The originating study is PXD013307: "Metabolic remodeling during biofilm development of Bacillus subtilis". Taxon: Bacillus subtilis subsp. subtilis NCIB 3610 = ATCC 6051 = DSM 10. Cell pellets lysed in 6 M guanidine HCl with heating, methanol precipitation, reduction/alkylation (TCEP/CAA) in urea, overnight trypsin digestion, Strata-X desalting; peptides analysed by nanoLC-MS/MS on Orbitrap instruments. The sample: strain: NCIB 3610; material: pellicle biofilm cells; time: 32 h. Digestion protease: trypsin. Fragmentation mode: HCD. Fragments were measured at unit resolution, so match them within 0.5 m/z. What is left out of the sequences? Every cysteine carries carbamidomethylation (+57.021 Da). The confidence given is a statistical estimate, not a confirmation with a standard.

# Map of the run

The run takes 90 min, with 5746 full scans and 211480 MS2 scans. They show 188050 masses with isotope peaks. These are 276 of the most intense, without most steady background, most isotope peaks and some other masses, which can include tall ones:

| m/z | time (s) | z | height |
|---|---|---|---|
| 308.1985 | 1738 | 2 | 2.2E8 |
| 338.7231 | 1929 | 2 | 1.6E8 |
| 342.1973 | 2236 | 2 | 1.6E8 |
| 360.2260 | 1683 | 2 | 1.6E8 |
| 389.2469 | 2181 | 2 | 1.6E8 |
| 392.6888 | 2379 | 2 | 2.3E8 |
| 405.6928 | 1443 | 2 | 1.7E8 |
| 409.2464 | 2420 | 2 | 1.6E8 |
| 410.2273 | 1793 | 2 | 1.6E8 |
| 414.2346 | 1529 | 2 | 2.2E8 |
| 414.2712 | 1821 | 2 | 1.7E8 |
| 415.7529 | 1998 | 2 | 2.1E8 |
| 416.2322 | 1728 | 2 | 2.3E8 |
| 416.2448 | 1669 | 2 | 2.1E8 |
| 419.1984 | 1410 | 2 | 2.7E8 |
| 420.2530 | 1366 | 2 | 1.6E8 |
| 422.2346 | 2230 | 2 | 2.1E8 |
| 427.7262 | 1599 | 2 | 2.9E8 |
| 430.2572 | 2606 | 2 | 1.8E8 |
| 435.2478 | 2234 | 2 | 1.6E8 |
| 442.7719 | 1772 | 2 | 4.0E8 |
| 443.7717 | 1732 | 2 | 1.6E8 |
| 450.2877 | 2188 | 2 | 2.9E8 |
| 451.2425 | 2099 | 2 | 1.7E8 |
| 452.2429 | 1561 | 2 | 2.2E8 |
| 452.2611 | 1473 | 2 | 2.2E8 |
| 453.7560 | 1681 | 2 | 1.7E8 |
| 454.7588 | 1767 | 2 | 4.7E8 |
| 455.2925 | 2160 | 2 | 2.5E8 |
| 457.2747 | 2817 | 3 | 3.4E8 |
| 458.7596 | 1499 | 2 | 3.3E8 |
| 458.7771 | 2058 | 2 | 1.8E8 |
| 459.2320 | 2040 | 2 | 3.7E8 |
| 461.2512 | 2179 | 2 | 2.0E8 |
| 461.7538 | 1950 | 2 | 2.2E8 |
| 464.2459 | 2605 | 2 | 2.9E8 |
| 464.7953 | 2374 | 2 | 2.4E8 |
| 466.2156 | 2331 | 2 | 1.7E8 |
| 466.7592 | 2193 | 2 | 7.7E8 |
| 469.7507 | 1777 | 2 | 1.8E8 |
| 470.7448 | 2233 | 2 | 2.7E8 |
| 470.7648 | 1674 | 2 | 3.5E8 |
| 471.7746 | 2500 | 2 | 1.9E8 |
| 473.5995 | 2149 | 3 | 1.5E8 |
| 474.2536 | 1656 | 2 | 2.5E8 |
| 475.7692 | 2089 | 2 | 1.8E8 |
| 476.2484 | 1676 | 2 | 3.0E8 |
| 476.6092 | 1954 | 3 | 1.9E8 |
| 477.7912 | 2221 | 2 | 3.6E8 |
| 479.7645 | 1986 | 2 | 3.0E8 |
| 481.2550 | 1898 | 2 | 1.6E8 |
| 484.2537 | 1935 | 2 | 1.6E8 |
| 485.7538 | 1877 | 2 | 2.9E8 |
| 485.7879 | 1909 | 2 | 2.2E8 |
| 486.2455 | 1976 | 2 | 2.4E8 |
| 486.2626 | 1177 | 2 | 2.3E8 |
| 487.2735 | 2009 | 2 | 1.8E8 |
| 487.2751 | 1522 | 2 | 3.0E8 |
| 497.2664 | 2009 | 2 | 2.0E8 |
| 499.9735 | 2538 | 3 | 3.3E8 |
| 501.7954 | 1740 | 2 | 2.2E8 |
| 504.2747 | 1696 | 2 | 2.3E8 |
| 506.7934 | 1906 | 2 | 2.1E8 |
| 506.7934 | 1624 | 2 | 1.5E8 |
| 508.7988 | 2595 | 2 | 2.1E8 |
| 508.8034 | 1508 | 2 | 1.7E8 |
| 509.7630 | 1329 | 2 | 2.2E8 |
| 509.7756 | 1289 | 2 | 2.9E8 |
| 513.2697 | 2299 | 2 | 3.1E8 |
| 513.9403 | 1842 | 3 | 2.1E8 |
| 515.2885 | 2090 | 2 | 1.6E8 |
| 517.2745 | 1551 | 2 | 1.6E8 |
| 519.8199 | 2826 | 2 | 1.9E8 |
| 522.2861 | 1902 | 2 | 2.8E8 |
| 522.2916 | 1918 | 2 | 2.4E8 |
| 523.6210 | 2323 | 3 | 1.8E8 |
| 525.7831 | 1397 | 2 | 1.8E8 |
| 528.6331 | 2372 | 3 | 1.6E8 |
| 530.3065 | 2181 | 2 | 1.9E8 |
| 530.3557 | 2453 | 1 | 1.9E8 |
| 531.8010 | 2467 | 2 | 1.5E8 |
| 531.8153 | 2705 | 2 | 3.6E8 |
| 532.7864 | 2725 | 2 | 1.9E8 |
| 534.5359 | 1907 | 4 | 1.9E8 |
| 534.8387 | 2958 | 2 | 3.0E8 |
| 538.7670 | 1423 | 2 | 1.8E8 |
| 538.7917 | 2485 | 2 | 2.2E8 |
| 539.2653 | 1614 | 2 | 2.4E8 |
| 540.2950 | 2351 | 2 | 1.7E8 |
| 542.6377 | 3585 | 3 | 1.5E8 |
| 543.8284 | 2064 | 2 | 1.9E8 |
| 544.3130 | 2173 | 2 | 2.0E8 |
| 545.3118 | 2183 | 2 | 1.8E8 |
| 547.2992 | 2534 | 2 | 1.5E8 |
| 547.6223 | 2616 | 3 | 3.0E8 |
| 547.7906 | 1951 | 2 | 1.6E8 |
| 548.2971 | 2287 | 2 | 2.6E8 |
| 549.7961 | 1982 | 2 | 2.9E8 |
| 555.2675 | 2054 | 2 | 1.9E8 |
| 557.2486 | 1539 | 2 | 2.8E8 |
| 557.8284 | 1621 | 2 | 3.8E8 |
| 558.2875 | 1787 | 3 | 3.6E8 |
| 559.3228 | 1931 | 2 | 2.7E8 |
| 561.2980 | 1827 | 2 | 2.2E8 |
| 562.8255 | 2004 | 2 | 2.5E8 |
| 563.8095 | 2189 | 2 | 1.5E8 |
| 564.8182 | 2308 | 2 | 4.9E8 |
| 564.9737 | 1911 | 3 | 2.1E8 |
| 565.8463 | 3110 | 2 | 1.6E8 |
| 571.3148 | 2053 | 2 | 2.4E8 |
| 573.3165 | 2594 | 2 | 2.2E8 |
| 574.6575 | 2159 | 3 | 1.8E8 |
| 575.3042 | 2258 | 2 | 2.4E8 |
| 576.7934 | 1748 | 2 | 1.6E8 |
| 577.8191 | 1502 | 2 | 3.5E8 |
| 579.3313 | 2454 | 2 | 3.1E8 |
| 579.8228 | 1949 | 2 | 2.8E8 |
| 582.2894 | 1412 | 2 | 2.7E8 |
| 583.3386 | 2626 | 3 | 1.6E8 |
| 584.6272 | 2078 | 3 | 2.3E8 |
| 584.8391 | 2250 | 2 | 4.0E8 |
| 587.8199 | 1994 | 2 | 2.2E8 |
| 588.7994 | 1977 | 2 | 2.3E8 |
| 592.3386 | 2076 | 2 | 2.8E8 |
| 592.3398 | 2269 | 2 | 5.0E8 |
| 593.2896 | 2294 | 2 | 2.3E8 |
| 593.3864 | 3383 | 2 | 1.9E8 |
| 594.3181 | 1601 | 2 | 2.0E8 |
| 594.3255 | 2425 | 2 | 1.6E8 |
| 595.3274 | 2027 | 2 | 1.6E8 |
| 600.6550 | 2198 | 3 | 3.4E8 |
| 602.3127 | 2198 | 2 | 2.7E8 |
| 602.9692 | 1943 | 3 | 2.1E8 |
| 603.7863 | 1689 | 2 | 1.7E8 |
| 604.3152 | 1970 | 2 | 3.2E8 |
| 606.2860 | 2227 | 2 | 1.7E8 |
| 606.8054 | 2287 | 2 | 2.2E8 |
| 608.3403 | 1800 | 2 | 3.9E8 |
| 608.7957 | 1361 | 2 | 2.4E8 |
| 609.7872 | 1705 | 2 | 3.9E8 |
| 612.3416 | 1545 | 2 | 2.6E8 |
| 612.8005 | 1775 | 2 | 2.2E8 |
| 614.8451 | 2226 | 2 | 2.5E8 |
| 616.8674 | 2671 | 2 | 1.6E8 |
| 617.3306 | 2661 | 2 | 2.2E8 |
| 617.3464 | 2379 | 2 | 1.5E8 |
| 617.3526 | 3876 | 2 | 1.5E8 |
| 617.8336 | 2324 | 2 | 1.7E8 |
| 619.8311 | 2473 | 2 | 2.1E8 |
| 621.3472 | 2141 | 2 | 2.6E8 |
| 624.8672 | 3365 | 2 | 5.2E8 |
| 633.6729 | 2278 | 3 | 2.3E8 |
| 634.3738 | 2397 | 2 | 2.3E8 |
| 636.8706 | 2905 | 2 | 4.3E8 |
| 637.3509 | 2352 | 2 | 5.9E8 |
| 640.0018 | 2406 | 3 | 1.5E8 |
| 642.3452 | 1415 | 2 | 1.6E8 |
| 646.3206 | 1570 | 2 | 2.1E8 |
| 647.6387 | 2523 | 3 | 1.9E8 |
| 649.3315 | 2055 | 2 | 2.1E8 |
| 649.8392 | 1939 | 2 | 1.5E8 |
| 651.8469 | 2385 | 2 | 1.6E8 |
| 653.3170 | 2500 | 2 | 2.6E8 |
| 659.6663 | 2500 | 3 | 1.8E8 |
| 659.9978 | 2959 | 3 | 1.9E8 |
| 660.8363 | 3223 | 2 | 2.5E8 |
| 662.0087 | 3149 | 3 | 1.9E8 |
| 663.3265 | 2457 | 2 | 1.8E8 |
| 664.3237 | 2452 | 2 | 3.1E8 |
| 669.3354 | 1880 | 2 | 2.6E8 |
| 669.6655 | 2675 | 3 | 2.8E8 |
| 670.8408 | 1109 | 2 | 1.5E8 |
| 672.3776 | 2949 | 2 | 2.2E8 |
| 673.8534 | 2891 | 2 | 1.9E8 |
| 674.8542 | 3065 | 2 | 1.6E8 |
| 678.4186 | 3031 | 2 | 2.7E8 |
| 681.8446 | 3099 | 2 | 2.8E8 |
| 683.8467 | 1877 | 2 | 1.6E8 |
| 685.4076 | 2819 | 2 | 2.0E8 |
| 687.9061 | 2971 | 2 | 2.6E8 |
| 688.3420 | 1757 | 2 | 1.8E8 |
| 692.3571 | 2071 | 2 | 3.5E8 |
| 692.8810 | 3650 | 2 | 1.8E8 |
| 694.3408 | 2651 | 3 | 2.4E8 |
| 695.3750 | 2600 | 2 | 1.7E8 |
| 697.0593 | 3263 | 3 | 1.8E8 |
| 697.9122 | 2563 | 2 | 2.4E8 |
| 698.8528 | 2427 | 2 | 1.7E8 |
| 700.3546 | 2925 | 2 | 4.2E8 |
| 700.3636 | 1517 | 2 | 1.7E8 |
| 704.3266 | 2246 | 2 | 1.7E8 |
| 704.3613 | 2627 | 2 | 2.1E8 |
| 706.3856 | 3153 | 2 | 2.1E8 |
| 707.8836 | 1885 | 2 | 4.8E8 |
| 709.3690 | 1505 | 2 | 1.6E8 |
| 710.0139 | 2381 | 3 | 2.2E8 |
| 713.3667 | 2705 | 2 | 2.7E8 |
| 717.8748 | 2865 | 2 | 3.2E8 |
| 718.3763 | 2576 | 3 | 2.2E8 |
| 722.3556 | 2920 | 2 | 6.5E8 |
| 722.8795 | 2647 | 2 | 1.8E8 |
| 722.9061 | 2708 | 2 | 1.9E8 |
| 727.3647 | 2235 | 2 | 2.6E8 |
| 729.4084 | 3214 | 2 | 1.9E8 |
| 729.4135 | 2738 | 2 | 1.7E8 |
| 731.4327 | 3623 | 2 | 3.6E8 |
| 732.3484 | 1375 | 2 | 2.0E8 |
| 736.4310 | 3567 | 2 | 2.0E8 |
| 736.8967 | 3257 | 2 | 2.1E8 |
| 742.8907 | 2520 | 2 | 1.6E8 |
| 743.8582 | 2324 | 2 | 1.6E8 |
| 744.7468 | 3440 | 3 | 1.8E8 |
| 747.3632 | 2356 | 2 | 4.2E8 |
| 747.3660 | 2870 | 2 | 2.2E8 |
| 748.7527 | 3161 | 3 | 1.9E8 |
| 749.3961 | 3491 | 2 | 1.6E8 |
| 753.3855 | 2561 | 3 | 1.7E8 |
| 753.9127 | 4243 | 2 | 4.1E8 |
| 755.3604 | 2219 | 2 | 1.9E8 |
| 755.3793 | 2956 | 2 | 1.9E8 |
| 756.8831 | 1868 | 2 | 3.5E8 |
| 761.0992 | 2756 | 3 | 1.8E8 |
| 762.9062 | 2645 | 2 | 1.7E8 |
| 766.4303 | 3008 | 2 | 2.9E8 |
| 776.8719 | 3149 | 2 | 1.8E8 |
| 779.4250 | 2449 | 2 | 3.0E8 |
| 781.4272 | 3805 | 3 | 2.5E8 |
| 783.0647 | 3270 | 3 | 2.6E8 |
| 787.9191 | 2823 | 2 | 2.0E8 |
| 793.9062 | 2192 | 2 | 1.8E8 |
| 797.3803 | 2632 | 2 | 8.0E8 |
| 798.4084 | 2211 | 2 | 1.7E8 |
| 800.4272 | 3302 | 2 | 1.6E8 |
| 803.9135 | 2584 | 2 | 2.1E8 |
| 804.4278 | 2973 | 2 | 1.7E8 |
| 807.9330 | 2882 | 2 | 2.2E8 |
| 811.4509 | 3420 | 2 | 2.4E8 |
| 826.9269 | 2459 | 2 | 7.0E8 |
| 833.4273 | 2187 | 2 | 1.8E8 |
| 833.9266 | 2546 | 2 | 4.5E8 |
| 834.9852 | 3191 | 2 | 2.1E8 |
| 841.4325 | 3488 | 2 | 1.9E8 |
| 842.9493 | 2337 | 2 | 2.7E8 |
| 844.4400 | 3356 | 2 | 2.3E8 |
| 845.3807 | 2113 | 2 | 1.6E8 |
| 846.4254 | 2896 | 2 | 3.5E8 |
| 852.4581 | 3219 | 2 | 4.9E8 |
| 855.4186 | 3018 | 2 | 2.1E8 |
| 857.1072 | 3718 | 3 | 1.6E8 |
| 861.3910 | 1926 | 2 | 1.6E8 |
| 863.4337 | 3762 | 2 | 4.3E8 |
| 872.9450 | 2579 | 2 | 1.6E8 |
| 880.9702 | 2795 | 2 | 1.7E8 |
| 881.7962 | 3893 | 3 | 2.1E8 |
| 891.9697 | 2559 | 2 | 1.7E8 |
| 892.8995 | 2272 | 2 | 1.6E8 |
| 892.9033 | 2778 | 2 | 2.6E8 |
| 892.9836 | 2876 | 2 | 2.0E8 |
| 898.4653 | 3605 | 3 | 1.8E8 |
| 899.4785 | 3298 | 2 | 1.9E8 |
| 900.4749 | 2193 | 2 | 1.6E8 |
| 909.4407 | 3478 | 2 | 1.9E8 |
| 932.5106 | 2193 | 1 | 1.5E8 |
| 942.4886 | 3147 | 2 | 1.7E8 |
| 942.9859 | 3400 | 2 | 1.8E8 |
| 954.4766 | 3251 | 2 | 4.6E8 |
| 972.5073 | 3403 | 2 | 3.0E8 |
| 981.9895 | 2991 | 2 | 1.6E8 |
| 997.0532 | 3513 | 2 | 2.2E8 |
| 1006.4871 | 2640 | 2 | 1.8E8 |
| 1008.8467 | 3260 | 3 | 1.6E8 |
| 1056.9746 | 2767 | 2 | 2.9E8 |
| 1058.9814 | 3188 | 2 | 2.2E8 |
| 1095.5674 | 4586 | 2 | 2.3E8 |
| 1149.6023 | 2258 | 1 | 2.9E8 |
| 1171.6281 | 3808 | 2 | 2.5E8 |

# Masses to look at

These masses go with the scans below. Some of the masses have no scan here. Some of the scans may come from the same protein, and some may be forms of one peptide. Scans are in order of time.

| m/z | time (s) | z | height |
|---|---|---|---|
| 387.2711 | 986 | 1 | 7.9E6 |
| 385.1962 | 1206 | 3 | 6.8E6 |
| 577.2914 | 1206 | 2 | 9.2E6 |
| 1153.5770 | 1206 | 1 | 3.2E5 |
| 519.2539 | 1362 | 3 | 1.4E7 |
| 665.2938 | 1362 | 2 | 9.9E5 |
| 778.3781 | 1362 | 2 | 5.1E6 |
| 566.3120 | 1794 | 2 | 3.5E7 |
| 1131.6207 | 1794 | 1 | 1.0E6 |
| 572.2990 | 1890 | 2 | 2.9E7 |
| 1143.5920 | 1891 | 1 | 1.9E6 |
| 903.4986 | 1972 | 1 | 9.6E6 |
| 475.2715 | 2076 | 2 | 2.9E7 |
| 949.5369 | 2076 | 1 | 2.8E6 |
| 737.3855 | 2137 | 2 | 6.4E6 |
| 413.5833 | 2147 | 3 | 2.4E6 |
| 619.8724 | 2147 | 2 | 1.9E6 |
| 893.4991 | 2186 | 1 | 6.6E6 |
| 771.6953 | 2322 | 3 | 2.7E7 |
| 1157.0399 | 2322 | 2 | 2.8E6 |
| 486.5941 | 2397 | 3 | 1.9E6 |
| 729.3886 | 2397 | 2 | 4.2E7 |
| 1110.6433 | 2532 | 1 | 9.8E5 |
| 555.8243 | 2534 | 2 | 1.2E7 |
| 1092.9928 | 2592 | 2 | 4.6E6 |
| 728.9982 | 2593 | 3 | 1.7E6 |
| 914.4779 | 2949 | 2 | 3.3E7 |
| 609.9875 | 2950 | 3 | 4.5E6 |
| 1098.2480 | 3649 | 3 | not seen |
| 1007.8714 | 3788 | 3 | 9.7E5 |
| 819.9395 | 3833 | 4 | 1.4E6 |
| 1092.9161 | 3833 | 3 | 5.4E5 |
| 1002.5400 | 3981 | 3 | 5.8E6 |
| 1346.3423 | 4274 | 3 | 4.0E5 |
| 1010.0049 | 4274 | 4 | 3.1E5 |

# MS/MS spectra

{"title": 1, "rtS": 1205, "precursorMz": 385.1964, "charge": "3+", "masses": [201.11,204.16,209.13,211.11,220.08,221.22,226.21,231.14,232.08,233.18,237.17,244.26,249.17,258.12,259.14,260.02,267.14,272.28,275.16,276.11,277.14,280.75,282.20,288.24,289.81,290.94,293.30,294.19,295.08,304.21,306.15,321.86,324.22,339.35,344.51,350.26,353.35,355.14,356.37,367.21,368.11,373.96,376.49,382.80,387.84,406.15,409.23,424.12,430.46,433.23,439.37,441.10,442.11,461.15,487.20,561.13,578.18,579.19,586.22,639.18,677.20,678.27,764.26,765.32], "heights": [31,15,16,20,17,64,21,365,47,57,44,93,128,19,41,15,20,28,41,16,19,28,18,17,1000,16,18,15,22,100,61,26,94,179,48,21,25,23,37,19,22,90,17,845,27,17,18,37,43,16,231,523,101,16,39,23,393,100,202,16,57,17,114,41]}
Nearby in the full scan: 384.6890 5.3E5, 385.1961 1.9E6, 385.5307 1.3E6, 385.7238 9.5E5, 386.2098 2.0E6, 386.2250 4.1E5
Suggested sequence: EFISVHHER
Posterior probability: 99%
From: Bifunctional homocysteine S-methyltransferase/5,10-methylenetetrahydrofolate reductase (yitJ, O06745)
Assignments: 289.81 y4 2+, 382.80 y6 2+, 441.10 y3, 578.18 y4, 439.37 y7 2+, 339.35 y5 2+, 764.26 y6, 442.11 y3 isotope, 579.19 y4 isotope, 304.21 y2, 677.20 y5, 765.32 y6 isotope, 424.12 y3-NH3, 561.13 y4-NH3, 678.27 y5 isotope

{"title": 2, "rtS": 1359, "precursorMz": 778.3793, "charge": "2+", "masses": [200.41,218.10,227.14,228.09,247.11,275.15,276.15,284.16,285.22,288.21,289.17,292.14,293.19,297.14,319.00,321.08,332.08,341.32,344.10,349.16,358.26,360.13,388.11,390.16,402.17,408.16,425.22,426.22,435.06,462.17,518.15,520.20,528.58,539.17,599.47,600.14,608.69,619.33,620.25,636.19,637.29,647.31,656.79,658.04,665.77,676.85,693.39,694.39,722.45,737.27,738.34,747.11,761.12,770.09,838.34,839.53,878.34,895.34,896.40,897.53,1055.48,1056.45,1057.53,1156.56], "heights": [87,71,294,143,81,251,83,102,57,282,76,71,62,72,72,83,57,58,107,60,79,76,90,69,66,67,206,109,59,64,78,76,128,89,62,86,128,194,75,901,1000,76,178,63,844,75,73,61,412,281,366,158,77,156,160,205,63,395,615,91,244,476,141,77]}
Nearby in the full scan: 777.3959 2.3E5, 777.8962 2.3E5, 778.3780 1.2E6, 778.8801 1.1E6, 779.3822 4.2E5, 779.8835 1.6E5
Suggested sequence: IIGGCCGTTPNHIR
Posterior probability: 99%
From: Bifunctional homocysteine S-methyltransferase/5,10-methylenetetrahydrofolate reductase (yitJ, O06745)
Assignments: 636.19 y5, 665.77 y12 2+, 895.34 y8, 227.14 b2, 288.21 y2, 737.27 y6, 1055.48 y9, 425.22 y3, 619.33 y5-NH3, 838.34 y7, 608.69 y10 2+, 528.58 y9 2+, 284.16 b3, 539.17 y4, 620.25 y5-NH3 isotope, 408.16 y3-NH3, 878.34 y8-NH3, 341.32 b4

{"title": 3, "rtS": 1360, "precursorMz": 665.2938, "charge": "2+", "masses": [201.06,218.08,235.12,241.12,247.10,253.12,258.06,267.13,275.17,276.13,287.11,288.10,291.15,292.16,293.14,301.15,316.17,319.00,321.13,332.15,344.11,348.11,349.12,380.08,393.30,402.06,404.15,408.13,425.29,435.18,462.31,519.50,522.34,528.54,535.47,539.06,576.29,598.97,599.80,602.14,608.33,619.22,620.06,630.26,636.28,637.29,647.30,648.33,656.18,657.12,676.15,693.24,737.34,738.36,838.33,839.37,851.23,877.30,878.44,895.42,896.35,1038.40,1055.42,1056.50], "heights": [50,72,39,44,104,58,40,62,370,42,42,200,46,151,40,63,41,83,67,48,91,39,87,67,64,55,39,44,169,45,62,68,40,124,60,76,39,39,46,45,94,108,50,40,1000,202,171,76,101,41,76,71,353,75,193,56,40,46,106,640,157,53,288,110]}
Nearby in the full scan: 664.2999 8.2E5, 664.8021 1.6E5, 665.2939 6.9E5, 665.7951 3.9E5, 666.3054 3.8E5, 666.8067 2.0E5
Against scan 2, this peptide measures about 226.17 Da lighter. The two peak together, so the shorter may have broken off the longer in the ion source. Recurring here: scan 2's y3, y5, y6, y7, y8, y9, y9 2+ and y10 2+.
Suggested sequence: GGCCGTTPNHIR
Posterior probability: 99%
From: Bifunctional homocysteine S-methyltransferase/5,10-methylenetetrahydrofolate reductase (yitJ, O06745)
Assignments: 636.28 y5, 895.42 y8, 275.17 b3, 737.34 y6, 1055.42 y9, 637.29 y5 isotope, 288.10 y2, 838.33 y7, 425.29 y3, 896.35 y8 isotope, 528.54 y9 2+, 1056.50 y9 isotope, 619.22 y5-NH3, 878.44 y8-NH3, 247.10 a3, 656.18 prec-H2O 2+, 608.33 y10 2+, 676.15 b7-H2O, 738.36 y6 isotope, 839.37 y7 isotope, 1038.40 y9-NH3, 620.06 y5-NH3 isotope, 435.18 b4, 408.13 y3-NH3

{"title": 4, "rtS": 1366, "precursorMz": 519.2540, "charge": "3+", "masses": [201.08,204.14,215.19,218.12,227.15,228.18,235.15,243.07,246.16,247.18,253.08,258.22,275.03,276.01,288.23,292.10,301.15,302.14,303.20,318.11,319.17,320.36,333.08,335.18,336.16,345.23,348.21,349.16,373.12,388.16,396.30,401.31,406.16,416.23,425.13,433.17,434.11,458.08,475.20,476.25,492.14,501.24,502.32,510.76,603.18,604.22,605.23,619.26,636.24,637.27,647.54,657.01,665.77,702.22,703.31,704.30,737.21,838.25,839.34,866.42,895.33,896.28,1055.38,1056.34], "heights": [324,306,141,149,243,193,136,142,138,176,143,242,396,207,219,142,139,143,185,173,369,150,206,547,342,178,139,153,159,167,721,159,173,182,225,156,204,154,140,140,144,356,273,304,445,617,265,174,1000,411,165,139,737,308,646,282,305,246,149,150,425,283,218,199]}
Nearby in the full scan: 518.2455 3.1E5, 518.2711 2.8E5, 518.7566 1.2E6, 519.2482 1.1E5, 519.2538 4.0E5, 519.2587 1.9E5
The same neutral mass as scan 2, at another charge and at about the same time. The peaks in common include scan 2's y2, y3, y5, y6, y7, y8, y9 and y12 2+.
Suggested sequence: IIGGCCGTTPNHIR
Posterior probability: 99%
From: Bifunctional homocysteine S-methyltransferase/5,10-methylenetetrahydrofolate reductase (yitJ, O06745)
Assignments: 636.24 y5, 665.77 y12 2+, 895.33 y8, 637.27 y5 isotope, 501.24 b5, 737.21 y6, 896.28 y8 isotope, 838.25 y7, 227.15 b2, 425.13 y3, 288.23 y2, 1055.38 y9, 619.26 y5-NH3, 401.31 b8-H2O 2+, 839.34 y7 isotope

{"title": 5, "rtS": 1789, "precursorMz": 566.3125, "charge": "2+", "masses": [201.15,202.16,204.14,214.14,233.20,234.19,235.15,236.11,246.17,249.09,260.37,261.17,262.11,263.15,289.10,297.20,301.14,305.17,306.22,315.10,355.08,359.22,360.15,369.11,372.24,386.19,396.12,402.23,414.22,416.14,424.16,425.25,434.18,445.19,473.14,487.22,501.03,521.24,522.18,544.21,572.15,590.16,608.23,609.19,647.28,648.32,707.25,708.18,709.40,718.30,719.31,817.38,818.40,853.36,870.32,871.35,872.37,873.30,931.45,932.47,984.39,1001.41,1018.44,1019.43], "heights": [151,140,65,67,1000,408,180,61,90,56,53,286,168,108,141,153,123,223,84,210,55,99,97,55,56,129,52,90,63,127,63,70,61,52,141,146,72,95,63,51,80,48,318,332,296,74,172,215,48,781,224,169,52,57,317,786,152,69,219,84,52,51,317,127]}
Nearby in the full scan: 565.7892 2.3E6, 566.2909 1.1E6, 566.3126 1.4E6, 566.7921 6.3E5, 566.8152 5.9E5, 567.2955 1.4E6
Suggested sequence: ISNVACGALVK
Posterior probability: 99%
From: Bifunctional homocysteine S-methyltransferase/5,10-methylenetetrahydrofolate reductase (yitJ, O06745)
Assignments: 718.30 y7, 1018.44 y10, 647.28 y6, 719.31 y7 isotope, 931.45 y9, 315.10 b3, 817.38 y8, 297.20 b3-H2O, 201.15 b2, 487.22 y5, 386.19 a4, 1019.43 y10 isotope, 359.22 y3, 246.17 y2, 932.47 y9 isotope, 648.32 y6 isotope, 414.22 b4, 396.12 b4-H2O, 818.40 y8 isotope, 1001.41 y10-NH3

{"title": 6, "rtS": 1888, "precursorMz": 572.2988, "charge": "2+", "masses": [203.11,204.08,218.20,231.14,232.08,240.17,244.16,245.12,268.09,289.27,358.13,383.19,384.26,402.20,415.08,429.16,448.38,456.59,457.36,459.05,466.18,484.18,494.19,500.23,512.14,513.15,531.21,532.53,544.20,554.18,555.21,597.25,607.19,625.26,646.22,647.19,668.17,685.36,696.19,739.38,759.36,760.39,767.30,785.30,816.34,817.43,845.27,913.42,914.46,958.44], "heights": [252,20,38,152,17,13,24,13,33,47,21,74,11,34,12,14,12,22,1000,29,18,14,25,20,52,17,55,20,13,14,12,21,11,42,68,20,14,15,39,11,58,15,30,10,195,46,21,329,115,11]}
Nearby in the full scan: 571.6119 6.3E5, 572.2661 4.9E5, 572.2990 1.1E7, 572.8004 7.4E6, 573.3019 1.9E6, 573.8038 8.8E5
Suggested sequence: TEPGLDEIAAK
Posterior probability: 99%
From: Bifunctional homocysteine S-methyltransferase/5,10-methylenetetrahydrofolate reductase (yitJ, O06745)
Assignments: 457.36 y9 2+, 913.42 y9, 203.11 a2, 816.34 y8, 231.14 b2, 914.46 y9 isotope, 646.22 y6, 759.36 y7, 531.21 y5, 289.27 y3, 817.43 y8 isotope, 218.20 y2, 402.20 y4, 647.19 y6 isotope, 760.39 y7 isotope

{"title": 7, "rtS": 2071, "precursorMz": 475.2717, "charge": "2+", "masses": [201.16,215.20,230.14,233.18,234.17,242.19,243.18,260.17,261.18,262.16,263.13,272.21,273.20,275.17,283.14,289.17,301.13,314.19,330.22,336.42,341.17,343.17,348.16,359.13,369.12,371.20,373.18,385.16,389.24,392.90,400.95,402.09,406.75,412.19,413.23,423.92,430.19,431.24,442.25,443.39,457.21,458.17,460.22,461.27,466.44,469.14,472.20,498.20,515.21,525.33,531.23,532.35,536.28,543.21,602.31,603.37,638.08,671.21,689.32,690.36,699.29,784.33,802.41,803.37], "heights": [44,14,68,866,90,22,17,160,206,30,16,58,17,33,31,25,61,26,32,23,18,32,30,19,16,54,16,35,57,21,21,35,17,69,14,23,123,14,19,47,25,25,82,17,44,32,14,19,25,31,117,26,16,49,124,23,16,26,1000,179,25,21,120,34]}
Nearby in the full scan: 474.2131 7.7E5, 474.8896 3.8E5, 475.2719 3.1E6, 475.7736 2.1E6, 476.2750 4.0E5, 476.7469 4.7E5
Suggested sequence: FLSAAAELK
Posterior probability: 99%
From: Bifunctional homocysteine S-methyltransferase/5,10-methylenetetrahydrofolate reductase (yitJ, O06745)
Assignments: 689.32 y7, 233.18 a2, 261.18 b2, 260.17 y2, 602.31 y6, 802.41 y8, 531.23 y5, 460.22 y4, 389.24 y3, 371.20 y3-H2O, 543.21 b6-H2O, 330.22 b3-H2O, 348.16 b3, 532.35 y5 isotope, 603.37 y6 isotope, 242.19 y2-H2O, 784.33 y8-H2O, 461.27 y4 isotope

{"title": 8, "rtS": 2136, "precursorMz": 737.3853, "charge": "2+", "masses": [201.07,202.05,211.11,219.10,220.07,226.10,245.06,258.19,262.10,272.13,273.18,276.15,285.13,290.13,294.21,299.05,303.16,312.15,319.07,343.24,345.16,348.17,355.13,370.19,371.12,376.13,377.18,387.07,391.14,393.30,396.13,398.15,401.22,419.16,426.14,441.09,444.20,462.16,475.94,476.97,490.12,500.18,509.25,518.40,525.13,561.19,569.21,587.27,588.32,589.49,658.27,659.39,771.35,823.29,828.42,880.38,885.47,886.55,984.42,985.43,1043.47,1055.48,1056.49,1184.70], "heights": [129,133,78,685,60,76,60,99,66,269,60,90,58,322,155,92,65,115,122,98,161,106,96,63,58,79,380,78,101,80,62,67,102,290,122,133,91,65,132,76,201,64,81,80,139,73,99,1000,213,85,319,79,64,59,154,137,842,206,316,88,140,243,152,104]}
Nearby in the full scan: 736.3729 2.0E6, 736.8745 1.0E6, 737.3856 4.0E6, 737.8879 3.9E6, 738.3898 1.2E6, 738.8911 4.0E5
Suggested sequence: AM[+15.9949]AEAVGGLAPITEK
Posterior probability: 99%
From: Bifunctional homocysteine S-methyltransferase/5,10-methylenetetrahydrofolate reductase (yitJ, O06745)
Assignments: 587.27 y5, 885.47 y9, 219.10 b2, 377.18 y3, 290.13 b3, 658.27 y6, 984.42 y10 or b11, 419.16 b4, 272.13 b3-H2O, 1055.48 y11, 588.32 y5 isotope, 886.55 y9 isotope, 490.12 b5, 828.42 y8, 1056.49 y11 isotope, 201.07 b2-H2O, 1184.70 y12, 401.22 b4-H2O, 391.14 a4, 569.21 y5-H2O, 276.15 y2, 659.39 y6 isotope, 561.19 a6, 262.10 a3, 462.16 a5, 771.35 y7

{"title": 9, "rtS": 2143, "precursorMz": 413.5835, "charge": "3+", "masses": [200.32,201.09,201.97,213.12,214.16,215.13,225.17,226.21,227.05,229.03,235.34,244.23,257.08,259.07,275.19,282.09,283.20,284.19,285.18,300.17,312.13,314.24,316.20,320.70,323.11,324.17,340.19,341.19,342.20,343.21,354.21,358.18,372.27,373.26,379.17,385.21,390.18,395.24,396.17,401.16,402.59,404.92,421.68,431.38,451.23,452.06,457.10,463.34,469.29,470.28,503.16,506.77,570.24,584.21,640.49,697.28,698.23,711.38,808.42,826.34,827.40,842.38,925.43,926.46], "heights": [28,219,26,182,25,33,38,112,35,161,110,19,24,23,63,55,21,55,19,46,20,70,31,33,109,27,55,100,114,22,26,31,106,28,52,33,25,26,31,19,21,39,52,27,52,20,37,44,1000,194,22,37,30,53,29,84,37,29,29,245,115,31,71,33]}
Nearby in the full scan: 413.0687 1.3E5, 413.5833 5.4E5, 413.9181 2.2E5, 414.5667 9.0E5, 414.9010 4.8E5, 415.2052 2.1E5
Suggested sequence: SIIVELDPPKK
Posterior probability: 99%
From: Bifunctional homocysteine S-methyltransferase/5,10-methylenetetrahydrofolate reductase (yitJ, O06745)
Assignments: 469.29 y4, 826.34 y7, 201.09 b2, 470.28 y4 isotope, 827.40 y7 isotope, 235.34 y4 2+, 372.27 y3, 697.28 y6, 925.43 y8, 314.24 b3, 275.19 y2, 584.21 y5, 463.34 y8 2+, 698.23 y6 isotope, 926.46 y8 isotope, 373.26 y3 isotope, 395.24 b4-H2O

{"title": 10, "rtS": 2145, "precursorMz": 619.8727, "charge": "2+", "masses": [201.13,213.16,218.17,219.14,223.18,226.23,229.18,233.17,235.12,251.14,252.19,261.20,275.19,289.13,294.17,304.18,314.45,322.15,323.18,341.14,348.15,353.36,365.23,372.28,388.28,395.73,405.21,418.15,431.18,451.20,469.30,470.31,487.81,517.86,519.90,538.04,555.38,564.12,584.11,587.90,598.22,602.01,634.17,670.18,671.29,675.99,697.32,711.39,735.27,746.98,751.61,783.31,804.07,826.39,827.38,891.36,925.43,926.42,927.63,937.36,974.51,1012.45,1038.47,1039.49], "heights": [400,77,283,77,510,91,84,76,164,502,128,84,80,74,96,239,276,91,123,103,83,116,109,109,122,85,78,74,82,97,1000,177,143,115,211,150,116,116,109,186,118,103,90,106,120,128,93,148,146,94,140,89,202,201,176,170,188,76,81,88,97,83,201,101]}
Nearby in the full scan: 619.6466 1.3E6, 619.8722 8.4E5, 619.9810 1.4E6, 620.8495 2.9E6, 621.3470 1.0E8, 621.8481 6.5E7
Same neutral mass as scan 9, in a different charge state and at about the same time. Shared peaks include scan 9's b2, y2, y3, y4, y5, y6, y7 and y8.
Suggested sequence: SIIVELDPPKK
Posterior probability: 99%
From: Bifunctional homocysteine S-methyltransferase/5,10-methylenetetrahydrofolate reductase (yitJ, O06745)
Assignments: 469.30 y4, 201.13 b2, 519.90 y9 2+, 1038.47 y9, 826.39 y7, 925.43 y8, 470.31 y4 isotope, 372.28 y3, 584.11 y5, 1039.49 y9 isotope, 451.20 y4-H2O, 697.32 y6, 275.19 y2, 926.42 y8 isotope

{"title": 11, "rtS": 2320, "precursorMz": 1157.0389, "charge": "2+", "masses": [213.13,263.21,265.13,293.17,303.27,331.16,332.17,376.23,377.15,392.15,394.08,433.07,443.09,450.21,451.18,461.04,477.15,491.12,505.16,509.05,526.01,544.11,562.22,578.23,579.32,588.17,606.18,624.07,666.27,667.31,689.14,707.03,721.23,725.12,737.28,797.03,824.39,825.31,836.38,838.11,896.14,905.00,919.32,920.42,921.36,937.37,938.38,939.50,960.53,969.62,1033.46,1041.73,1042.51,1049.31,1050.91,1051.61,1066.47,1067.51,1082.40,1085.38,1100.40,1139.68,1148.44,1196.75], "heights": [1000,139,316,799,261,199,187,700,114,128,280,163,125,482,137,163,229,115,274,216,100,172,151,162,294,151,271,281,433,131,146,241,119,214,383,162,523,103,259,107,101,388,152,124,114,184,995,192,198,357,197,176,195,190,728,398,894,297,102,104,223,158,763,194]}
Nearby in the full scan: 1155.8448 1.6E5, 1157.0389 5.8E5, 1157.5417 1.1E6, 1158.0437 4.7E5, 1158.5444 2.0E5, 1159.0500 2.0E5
Suggested sequence: LVYETDDTYFQNSASEFRK
Posterior probability: 99%
From: Bifunctional homocysteine S-methyltransferase/5,10-methylenetetrahydrofolate reductase (yitJ, O06745)
Assignments: 213.13 b2, 938.38 y8, 1066.47 y9, 1148.44 prec-H2O 2+, 1050.91 y17 2+, 376.23 b3, 824.39 y7, 450.21 y3, 666.27 y5, 905.00 y15 2+, 737.28 y6, 969.62 y16 2+, 1067.51 y9 isotope, 579.32 y4, 505.16 b4, 606.18 b5, 303.27 y2, 836.38 b7, 477.15 a4, 1100.40 b9, 939.50 y8 isotope, 937.37 b8, 578.23 a5, 797.03 y13 2+, 919.32 b8-H2O, 562.22 y4-NH3, 588.17 b5-H2O, 451.18 y3 isotope, 667.31 y5 isotope, 721.23 b6, 377.15 b3 isotope, 825.31 y7 isotope, 1082.40 b9-H2O

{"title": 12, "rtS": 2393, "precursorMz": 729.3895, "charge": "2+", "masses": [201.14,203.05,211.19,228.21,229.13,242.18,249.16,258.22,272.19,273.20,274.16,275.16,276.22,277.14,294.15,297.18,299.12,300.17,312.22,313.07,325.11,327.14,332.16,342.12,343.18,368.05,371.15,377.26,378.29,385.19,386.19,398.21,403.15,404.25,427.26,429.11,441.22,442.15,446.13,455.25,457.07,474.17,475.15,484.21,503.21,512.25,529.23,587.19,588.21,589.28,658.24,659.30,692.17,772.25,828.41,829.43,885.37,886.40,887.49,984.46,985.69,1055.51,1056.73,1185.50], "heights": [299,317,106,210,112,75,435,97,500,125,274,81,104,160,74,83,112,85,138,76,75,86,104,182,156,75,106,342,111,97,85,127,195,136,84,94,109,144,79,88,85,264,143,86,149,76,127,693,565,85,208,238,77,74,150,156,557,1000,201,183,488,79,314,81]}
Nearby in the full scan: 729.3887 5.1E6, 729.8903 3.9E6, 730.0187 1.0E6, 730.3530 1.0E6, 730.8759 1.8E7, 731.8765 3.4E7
Compared with scan 8, the neutral mass is about 15.99 Da lighter. Shared peaks include scan 8's y2, y3, y5, y6, y8, y9 and y11. Shifted by that mass: that scan's b2 to 203.05, b3 to 274.16, b4 to 403.15, b5 to 474.17.
Suggested sequence: AMAEAVGGLAPITEK
Posterior probability: 99%
From: Bifunctional homocysteine S-methyltransferase/5,10-methylenetetrahydrofolate reductase (yitJ, O06745)
Assignments: 587.19 y5, 885.37 y9, 377.26 y3, 203.05 b2, 274.16 b3, 474.17 b5, 658.24 y6, 403.15 b4, 984.46 y10, 828.41 y8, 378.29 y3 isotope, 276.22 y2, 385.19 b4-H2O, 446.13 a5, 1055.51 y11, 772.25 a9

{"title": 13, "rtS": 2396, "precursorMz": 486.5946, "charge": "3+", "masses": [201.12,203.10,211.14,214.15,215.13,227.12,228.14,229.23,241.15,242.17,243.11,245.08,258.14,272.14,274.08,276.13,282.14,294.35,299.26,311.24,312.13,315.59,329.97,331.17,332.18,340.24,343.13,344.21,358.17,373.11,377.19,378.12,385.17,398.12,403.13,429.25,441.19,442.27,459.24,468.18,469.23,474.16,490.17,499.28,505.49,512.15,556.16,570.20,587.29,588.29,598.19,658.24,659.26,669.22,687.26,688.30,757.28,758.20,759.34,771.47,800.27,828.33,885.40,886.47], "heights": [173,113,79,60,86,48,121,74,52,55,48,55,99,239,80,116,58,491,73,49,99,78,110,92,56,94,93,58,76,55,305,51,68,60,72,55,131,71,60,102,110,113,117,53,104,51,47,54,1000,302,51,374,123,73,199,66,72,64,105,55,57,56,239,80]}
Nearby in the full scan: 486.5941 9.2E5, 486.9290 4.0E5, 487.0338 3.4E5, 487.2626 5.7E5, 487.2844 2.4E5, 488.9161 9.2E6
The same neutral mass as scan 12, at another charge and at about the same time. Shared peaks include that scan's b3, b4, b5, y2, y3, y5, y6 and y9.
Suggested sequence: AMAEAVGGLAPITEK
Posterior probability: 99%
From: Bifunctional homocysteine S-methyltransferase/5,10-methylenetetrahydrofolate reductase (yitJ, O06745)
Assignments: 587.29 y5, 294.35 y5 2+, 658.24 y6, 377.19 y3, 588.29 y5 isotope, 885.40 y9, 687.26 b8, 659.26 y6 isotope, 490.17 y4, 276.13 y2, 474.16 b5, 203.10 b2, 258.14 y2-H2O, 886.47 y9 isotope, 274.08 b3, 315.59 b7 2+, 669.22 b8-H2O, 403.13 b4, 385.17 b4-H2O, 688.30 b8 isotope, 800.27 b9, 771.47 y7, 378.12 y3 isotope

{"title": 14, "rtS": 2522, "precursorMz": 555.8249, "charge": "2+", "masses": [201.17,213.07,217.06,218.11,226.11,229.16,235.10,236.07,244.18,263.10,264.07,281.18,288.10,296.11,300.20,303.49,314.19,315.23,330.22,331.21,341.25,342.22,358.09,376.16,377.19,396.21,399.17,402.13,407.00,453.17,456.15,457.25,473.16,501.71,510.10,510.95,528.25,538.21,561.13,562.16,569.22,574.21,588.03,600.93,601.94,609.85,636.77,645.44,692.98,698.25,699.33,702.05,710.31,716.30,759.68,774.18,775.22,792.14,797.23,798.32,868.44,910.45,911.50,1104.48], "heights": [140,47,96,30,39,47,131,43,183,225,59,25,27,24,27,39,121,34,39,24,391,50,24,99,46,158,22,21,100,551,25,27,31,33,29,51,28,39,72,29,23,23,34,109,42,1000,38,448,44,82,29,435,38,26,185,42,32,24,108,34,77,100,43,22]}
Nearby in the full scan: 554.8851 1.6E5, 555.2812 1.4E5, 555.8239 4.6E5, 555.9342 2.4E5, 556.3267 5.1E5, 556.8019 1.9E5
Against scan 9, this peptide measures about 128.09 Da lighter. The peaks in common include scan 9's b2 and b3. Shifted by that mass: that scan's y3 to 244.18 (y2 here), y4 to 341.25 (y3 here), y5 to 456.15 (y4 here), y6 to 569.22 (y5 here), y7 to 698.25 (y6 here).
Suggested sequence: SIIVELDPPK
Posterior probability: 90%
From: Bifunctional homocysteine S-methyltransferase/5,10-methylenetetrahydrofolate reductase (yitJ, O06745)
Assignments: 341.25 y3, 244.18 y2, 396.21 b4-NH3, 201.17 b2, 314.19 b3, 797.23 y7, 910.45 y8, 698.25 y6, 911.50 y8 isotope, 226.11 y2-H2O, 798.32 y7 isotope, 699.33 y6 isotope, 456.15 y4, 296.11 b3-H2O, 569.22 y5

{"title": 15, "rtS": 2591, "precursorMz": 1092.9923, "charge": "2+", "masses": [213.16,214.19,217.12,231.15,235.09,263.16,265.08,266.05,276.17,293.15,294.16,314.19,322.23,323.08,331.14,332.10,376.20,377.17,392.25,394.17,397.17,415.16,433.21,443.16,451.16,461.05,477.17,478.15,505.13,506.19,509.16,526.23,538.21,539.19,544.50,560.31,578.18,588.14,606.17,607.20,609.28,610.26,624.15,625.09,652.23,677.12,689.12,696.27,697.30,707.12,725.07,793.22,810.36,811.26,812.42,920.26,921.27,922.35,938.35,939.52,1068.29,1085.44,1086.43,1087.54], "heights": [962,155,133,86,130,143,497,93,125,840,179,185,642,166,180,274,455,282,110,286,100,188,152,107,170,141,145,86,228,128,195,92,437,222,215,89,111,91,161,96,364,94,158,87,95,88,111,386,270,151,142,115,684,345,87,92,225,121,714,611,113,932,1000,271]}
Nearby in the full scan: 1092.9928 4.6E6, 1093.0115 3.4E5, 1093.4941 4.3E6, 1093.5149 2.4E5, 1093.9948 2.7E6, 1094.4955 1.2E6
Relative to scan 11, this peptide measures about 128.09 Da lighter. Shared peaks include scan 11's b2, b3, b4 and b5. Moved by the same mass: scan 11's y3 to 322.23 (y2 here), y4 to 451.16 (y3 here), y5 to 538.21 (y4 here), y6 to 609.28 (y5 here), y7 to 696.27 (y6 here).
Suggested sequence: LVYETDDTYFQNSASEFR
Posterior probability: 99%
From: Bifunctional homocysteine S-methyltransferase/5,10-methylenetetrahydrofolate reductase (yitJ, O06745)
Assignments: 213.16 b2, 1085.44 y9, 938.35 y8, 810.36 y7, 322.23 y2, 376.20 b3, 538.21 y4, 696.27 y6, 609.28 y5, 811.26 y7 isotope, 505.13 b4, 451.16 y3, 606.17 b5, 433.21 y3-H2O, 477.17 a4, 610.26 y5 isotope

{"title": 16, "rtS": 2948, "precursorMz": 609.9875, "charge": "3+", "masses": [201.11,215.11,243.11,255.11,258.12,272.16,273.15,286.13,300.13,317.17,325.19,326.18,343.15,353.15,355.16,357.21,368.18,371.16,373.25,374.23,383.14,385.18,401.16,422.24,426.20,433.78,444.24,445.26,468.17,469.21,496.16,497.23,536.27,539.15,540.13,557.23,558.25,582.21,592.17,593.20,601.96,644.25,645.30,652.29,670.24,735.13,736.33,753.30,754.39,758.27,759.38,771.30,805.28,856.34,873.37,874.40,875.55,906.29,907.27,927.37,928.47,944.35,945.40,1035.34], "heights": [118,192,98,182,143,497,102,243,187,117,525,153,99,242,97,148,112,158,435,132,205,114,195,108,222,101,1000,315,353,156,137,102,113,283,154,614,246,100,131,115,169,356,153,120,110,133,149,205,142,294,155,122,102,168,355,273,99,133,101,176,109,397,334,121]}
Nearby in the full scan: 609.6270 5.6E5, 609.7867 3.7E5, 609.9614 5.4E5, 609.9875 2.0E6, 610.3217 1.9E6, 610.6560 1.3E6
Suggested sequence: EAGIDALTLADNSLATPR
Posterior probability: 99%
From: Bifunctional homocysteine S-methyltransferase/5,10-methylenetetrahydrofolate reductase (yitJ, O06745)
Assignments: 444.24 y4, 557.23 y5 or b6, 272.16 y2, 373.25 y3, 944.35 y9, 644.25 y6, 873.37 y8, 468.17 b5-H2O, 445.26 y4 isotope, 758.27 y7, 539.15 b6-H2O or y5-H2O, 353.15 b4-H2O, 426.20 y4-H2O, 753.30 b8-H2O, 255.11 y2-NH3, 371.16 b4, 759.38 y7 isotope, 645.30 y6 isotope, 258.12 b3, 374.23 y3 isotope, 771.30 b8, 652.29 b7-H2O, 201.11 b2, 670.24 b7, 355.16 y3-H2O

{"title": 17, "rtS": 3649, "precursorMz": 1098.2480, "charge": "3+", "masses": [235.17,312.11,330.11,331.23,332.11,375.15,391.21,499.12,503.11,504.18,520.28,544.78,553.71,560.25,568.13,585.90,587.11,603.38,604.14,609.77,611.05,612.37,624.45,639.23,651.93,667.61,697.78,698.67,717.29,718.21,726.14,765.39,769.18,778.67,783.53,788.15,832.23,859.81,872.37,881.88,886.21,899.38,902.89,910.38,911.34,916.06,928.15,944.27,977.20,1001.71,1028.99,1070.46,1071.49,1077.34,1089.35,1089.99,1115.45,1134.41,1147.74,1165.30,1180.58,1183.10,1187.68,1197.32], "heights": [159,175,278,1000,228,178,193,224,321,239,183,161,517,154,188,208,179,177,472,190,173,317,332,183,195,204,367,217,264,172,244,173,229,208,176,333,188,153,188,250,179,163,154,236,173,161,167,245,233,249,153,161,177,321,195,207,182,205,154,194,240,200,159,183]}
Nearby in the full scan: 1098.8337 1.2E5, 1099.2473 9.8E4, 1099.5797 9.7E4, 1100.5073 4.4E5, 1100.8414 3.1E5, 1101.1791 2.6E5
Suggested sequence: DRNIIGLQSHLM[+15.9949]GLDTLGLNDVLAITGDPSK
Posterior probability: 90%
From: Bifunctional homocysteine S-methyltransferase/5,10-methylenetetrahydrofolate reductase (yitJ, O06745)
Assignments: 331.23 y3, 604.14 y6, 697.78 b12 2+, 788.15 y8, 624.45 b11 2+, 503.11 y5, 612.37 b5, 717.29 y7, 881.88 b16-H2O 2+, 910.38 b8, 499.12 b4, 1089.99 b20 2+, 1134.41 b10, 1115.45 y11, 911.34 b8 isotope, 1187.68 b22-H2O 2+

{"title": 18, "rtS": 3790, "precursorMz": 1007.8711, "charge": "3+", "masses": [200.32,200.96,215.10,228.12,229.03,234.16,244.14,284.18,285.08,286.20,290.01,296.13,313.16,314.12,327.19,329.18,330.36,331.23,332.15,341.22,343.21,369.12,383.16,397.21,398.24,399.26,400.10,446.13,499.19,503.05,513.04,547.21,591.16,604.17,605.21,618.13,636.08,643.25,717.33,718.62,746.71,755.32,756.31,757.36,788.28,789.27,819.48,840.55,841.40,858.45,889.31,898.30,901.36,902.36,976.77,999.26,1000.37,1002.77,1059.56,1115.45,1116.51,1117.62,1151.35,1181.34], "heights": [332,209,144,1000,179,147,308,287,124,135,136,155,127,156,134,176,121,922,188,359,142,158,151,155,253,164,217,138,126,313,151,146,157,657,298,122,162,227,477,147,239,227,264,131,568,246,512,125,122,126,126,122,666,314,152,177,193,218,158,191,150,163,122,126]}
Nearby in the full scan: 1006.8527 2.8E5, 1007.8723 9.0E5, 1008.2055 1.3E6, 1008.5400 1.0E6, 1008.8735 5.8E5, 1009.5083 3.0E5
Against scan 17, this peptide measures about 271.13 Da lighter. The peaks in common include scan 17's y3, y5, y6, y7, y8 and y11. Moved by the same mass: that scan's b4 to 228.12 (b2 here), b5 to 341.22 (b3 here).
Suggested sequence: NIIGLQSHLM[+15.9949]GLDTLGLNDVLAITGDPSK
Posterior probability: 99%
From: Bifunctional homocysteine S-methyltransferase/5,10-methylenetetrahydrofolate reductase (yitJ, O06745)
Assignments: 228.12 b2, 331.23 y3, 901.36 y9, 604.17 y6, 788.28 y8, 717.33 y7, 341.22 b3, 902.36 y9 isotope, 503.05 y5, 605.21 y6 isotope, 398.24 b4, 789.27 y8 isotope, 755.32 b14 2+, 1000.37 y10, 1115.45 y11, 1117.62 b21 2+, 314.12 y3-NH3, 1116.51 y11 isotope, 234.16 y2, 446.13 y4, 313.16 a3 or y3-H2O, 840.55 b16 2+

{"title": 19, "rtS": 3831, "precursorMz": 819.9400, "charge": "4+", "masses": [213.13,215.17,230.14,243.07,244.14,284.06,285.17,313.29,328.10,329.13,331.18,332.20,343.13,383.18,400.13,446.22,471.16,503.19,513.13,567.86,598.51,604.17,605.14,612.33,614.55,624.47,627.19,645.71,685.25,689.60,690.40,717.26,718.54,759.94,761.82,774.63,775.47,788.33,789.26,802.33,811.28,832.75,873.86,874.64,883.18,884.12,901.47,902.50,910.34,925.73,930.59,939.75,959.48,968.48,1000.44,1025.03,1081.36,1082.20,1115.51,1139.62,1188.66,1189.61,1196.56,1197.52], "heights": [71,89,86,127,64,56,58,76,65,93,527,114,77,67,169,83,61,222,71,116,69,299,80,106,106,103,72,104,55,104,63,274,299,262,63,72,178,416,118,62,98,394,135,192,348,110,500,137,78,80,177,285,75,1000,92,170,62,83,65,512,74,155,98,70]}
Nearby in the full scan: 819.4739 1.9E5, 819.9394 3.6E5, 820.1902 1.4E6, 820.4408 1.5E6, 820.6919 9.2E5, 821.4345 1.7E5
Compared with scan 17, this peptide measures about 15.99 Da lighter. Shared peaks include that scan's b8, b11 2+, y3, y5, y6, y7, y8 and y11.
Suggested sequence: DRNIIGLQSHLMGLDTLGLNDVLAITGDPSK
Posterior probability: 99%
From: Bifunctional homocysteine S-methyltransferase/5,10-methylenetetrahydrofolate reductase (yitJ, O06745)
Assignments: 968.48 b18 2+, 331.18 y3, 901.47 y9, 788.33 y8, 832.75 b15 2+ or y24 3+, 883.18 b16 2+, 718.54 b13 2+, 604.17 y6, 939.75 b17 2+, 717.26 y7, 759.94 b21 3+, 503.19 y5, 930.59 b17-H2O 2+, 1025.03 b19 2+, 902.50 y9 isotope, 873.86 b16-H2O 2+, 789.26 y8 isotope, 567.86 b10 2+, 612.33 b5, 645.71 b18 3+, 624.47 b11 2+, 1000.44 y10, 446.22 y4, 605.14 y6 isotope, 925.73 b26 3+, 910.34 b8, 1188.66 b22 2+, 1115.51 y11, 1081.36 b20 2+, 471.16 a4

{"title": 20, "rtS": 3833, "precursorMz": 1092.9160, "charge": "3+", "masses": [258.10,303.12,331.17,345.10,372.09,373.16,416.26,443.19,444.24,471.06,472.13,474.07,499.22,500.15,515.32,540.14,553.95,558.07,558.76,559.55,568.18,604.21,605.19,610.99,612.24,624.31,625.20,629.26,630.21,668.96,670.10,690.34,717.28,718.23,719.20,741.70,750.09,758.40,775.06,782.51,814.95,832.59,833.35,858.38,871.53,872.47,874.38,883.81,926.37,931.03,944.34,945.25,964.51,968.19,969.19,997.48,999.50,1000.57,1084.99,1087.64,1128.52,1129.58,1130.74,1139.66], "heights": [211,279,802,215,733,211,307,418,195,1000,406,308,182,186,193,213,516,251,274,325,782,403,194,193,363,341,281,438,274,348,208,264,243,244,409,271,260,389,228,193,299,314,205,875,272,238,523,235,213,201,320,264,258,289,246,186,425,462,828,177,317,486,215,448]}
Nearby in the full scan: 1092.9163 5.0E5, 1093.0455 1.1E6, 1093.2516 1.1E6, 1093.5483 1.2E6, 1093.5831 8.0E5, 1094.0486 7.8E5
The same neutral mass as scan 19, at another charge and at about the same time. Recurring here: that scan's b10 2+, b11 2+, b13 2+, b18 2+, y3, y6, y7 and y10.
Suggested sequence: DRNIIGLQSHLMGLDTLGLNDVLAITGDPSK
Posterior probability: 99%
From: Bifunctional homocysteine S-methyltransferase/5,10-methylenetetrahydrofolate reductase (yitJ, O06745)
Assignments: 331.17 y3, 568.18 b10 2+, 1000.57 y10, 604.21 y6, 612.24 b5, 624.31 b11 2+, 832.59 b15 2+ or y24 3+, 968.19 b18 2+, 690.34 b12 2+, 964.51 y28 3+, 718.23 b13 2+, 717.28 y7, 775.06 b14 2+, 605.19 y6 isotope, 782.51 b7, 997.48 b9, 499.22 b4

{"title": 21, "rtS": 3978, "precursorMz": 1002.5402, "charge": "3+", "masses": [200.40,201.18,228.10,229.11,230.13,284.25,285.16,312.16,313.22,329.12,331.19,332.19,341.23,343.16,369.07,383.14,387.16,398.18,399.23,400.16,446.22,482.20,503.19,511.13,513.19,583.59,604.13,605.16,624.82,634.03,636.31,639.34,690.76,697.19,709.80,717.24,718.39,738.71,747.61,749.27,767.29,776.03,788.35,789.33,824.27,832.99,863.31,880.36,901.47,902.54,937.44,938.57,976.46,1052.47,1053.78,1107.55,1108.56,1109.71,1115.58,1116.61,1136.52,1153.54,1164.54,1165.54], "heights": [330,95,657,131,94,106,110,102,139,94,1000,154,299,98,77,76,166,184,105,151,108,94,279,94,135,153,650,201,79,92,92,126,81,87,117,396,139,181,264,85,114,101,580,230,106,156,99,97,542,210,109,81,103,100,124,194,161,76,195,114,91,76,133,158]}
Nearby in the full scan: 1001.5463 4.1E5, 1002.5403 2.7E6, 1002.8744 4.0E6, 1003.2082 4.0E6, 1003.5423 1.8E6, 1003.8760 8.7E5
Against scan 18, this peptide measures about 15.99 Da lighter. Shared peaks include scan 18's y3, y4, y5, y6, y7, y8, y9 and y11. Shifted by that mass, divided by the ion's charge: that scan's b14 2+ to 747.61.
Suggested sequence: NIIGLQSHLMGLDTLGLNDVLAITGDPSK
Posterior probability: 99%
From: Bifunctional homocysteine S-methyltransferase/5,10-methylenetetrahydrofolate reductase (yitJ, O06745)
Assignments: 331.19 y3, 228.10 b2, 604.13 y6, 788.35 y8, 901.47 y9, 717.24 y7, 341.23 b3, 503.19 y5, 747.61 b14 2+, 789.33 y8 isotope, 902.54 y9 isotope, 605.16 y6 isotope, 1115.58 y11, 1107.55 b10, 398.18 b4, 1108.56 b10 isotope, 718.39 y7 isotope, 313.22 a3, 1164.54 b11, 639.34 b6, 1116.61 y11 isotope, 446.22 y4, 976.46 b9

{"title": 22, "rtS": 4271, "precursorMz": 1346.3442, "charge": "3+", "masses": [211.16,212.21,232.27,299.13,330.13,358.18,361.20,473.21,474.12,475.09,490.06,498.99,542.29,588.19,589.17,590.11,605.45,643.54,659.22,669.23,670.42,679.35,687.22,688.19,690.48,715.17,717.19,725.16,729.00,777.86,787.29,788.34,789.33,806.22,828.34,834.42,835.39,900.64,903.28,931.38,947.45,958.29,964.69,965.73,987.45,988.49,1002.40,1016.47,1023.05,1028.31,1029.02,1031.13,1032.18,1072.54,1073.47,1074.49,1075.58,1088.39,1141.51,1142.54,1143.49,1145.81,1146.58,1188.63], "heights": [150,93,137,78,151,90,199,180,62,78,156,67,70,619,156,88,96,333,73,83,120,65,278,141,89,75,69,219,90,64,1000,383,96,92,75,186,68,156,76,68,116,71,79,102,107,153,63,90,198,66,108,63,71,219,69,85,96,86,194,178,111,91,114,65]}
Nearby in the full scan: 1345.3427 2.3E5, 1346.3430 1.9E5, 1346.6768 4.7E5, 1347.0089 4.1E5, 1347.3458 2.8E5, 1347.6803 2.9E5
Suggested sequence: LGPYHM[+15.9949]IEALSEVPIFDDVFLSVYPNSSLPSLEEGR
Posterior probability: 90%
From: Bifunctional homocysteine S-methyltransferase/5,10-methylenetetrahydrofolate reductase (yitJ, O06745)
Assignments: 787.29 y7, 788.34 y7 isotope, 643.54 y12 2+, 361.20 y3, 1141.51 b10, 473.21 y4-NH3, 900.64 y8, 490.06 y4, 232.27 y2, 987.45 y9, 1145.81 b20 2+, 358.18 b6 2+, 729.00 b13 2+, 690.48 y6, 1074.49 y10, 828.34 b7, 715.17 b6, 1028.31 b9, 1188.63 y11, 679.35 b12 2+, 474.12 y4-NH3 isotope

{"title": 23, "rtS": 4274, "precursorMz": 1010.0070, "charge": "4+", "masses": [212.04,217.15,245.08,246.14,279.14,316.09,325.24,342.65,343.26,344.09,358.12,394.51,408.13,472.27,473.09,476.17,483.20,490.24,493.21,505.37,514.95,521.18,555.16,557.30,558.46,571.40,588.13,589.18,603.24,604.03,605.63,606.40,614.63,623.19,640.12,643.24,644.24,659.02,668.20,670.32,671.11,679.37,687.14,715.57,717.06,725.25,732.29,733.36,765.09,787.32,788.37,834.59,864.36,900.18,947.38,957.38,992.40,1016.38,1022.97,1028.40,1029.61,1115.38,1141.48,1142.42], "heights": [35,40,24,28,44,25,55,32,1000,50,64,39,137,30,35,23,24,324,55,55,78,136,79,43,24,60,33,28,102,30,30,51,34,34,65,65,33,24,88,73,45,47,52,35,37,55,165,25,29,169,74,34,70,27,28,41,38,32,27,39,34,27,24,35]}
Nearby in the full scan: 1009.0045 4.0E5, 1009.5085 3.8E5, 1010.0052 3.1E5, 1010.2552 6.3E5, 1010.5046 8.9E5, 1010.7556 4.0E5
Same neutral mass as scan 22, at another charge and at about the same time. Shared peaks include that scan's b9, b10, y4 and y7.
Suggested sequence: LGPYHM[+15.9949]IEALSEVPIFDDVFLSVYPNSSLPSLEEGR
Posterior probability: 90%
From: Bifunctional homocysteine S-methyltransferase/5,10-methylenetetrahydrofolate reductase (yitJ, O06745)
Assignments: 343.26 y3-H2O, 490.24 y4, 787.32 y7, 603.24 y5, 788.37 y7 isotope, 957.38 b8, 1028.40 b9, 1141.48 b10

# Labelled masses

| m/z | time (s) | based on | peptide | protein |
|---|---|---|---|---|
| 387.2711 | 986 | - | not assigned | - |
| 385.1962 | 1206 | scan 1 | EFISVHHER | yitJ |
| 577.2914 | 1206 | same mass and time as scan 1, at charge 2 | EFISVHHER | yitJ |
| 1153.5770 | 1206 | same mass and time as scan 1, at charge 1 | EFISVHHER | yitJ |
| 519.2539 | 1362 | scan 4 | IIGGCCGTTPNHIR | yitJ |
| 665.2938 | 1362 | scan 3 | GGCCGTTPNHIR | yitJ |
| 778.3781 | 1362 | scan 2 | IIGGCCGTTPNHIR | yitJ |
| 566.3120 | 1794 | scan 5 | ISNVACGALVK | yitJ |
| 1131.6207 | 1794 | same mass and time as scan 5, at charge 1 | ISNVACGALVK | yitJ |
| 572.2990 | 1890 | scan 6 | TEPGLDEIAAK | yitJ |
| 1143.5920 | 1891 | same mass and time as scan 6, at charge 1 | TEPGLDEIAAK | yitJ |
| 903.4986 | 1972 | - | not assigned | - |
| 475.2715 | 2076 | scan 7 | FLSAAAELK | yitJ |
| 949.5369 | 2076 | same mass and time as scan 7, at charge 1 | FLSAAAELK | yitJ |
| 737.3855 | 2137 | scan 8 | AM[+15.9949]AEAVGGLAPITEK | yitJ |
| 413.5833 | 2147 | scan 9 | SIIVELDPPKK | yitJ |
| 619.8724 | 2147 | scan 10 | SIIVELDPPKK | yitJ |
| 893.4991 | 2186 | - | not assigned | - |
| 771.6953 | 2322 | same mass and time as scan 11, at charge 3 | LVYETDDTYFQNSASEFRK | yitJ |
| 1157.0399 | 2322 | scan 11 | LVYETDDTYFQNSASEFRK | yitJ |
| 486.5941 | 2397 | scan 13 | AMAEAVGGLAPITEK | yitJ |
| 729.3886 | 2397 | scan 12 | AMAEAVGGLAPITEK | yitJ |
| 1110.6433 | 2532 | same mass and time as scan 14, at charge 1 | SIIVELDPPK | yitJ |
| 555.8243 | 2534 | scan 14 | SIIVELDPPK | yitJ |
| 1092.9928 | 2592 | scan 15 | LVYETDDTYFQNSASEFR | yitJ |
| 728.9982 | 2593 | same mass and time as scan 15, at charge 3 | LVYETDDTYFQNSASEFR | yitJ |
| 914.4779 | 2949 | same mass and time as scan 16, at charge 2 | EAGIDALTLADNSLATPR | yitJ |
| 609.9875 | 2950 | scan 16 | EAGIDALTLADNSLATPR | yitJ |
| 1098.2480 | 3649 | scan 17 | DRNIIGLQSHLM[+15.9949]GLDTLGLNDVLAITGDPSK | yitJ |
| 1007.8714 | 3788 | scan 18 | NIIGLQSHLM[+15.9949]GLDTLGLNDVLAITGDPSK | yitJ |
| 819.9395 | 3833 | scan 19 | DRNIIGLQSHLMGLDTLGLNDVLAITGDPSK | yitJ |
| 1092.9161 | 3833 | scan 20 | DRNIIGLQSHLMGLDTLGLNDVLAITGDPSK | yitJ |
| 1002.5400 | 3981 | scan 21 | NIIGLQSHLMGLDTLGLNDVLAITGDPSK | yitJ |
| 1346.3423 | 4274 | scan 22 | LGPYHM[+15.9949]IEALSEVPIFDDVFLSVYPNSSLPSLEEGR | yitJ |
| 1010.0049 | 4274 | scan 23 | LGPYHM[+15.9949]IEALSEVPIFDDVFLSVYPNSSLPSLEEGR | yitJ |

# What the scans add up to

- Scans 1, 2, 3, 4, 5, 6, 7, 8, 9, 10, 11, 12, 13, 14, 15, 16, 17, 18, 19, 20, 21, 22 and 23: 15 peptides of Bifunctional homocysteine S-methyltransferase/5,10-methylenetetrahydrofolate reductase (yitJ, O06745). These scans cover residues 202-256, 261-289, 297-316, 319-329, 335-372 and 387-417 of its 612 residues.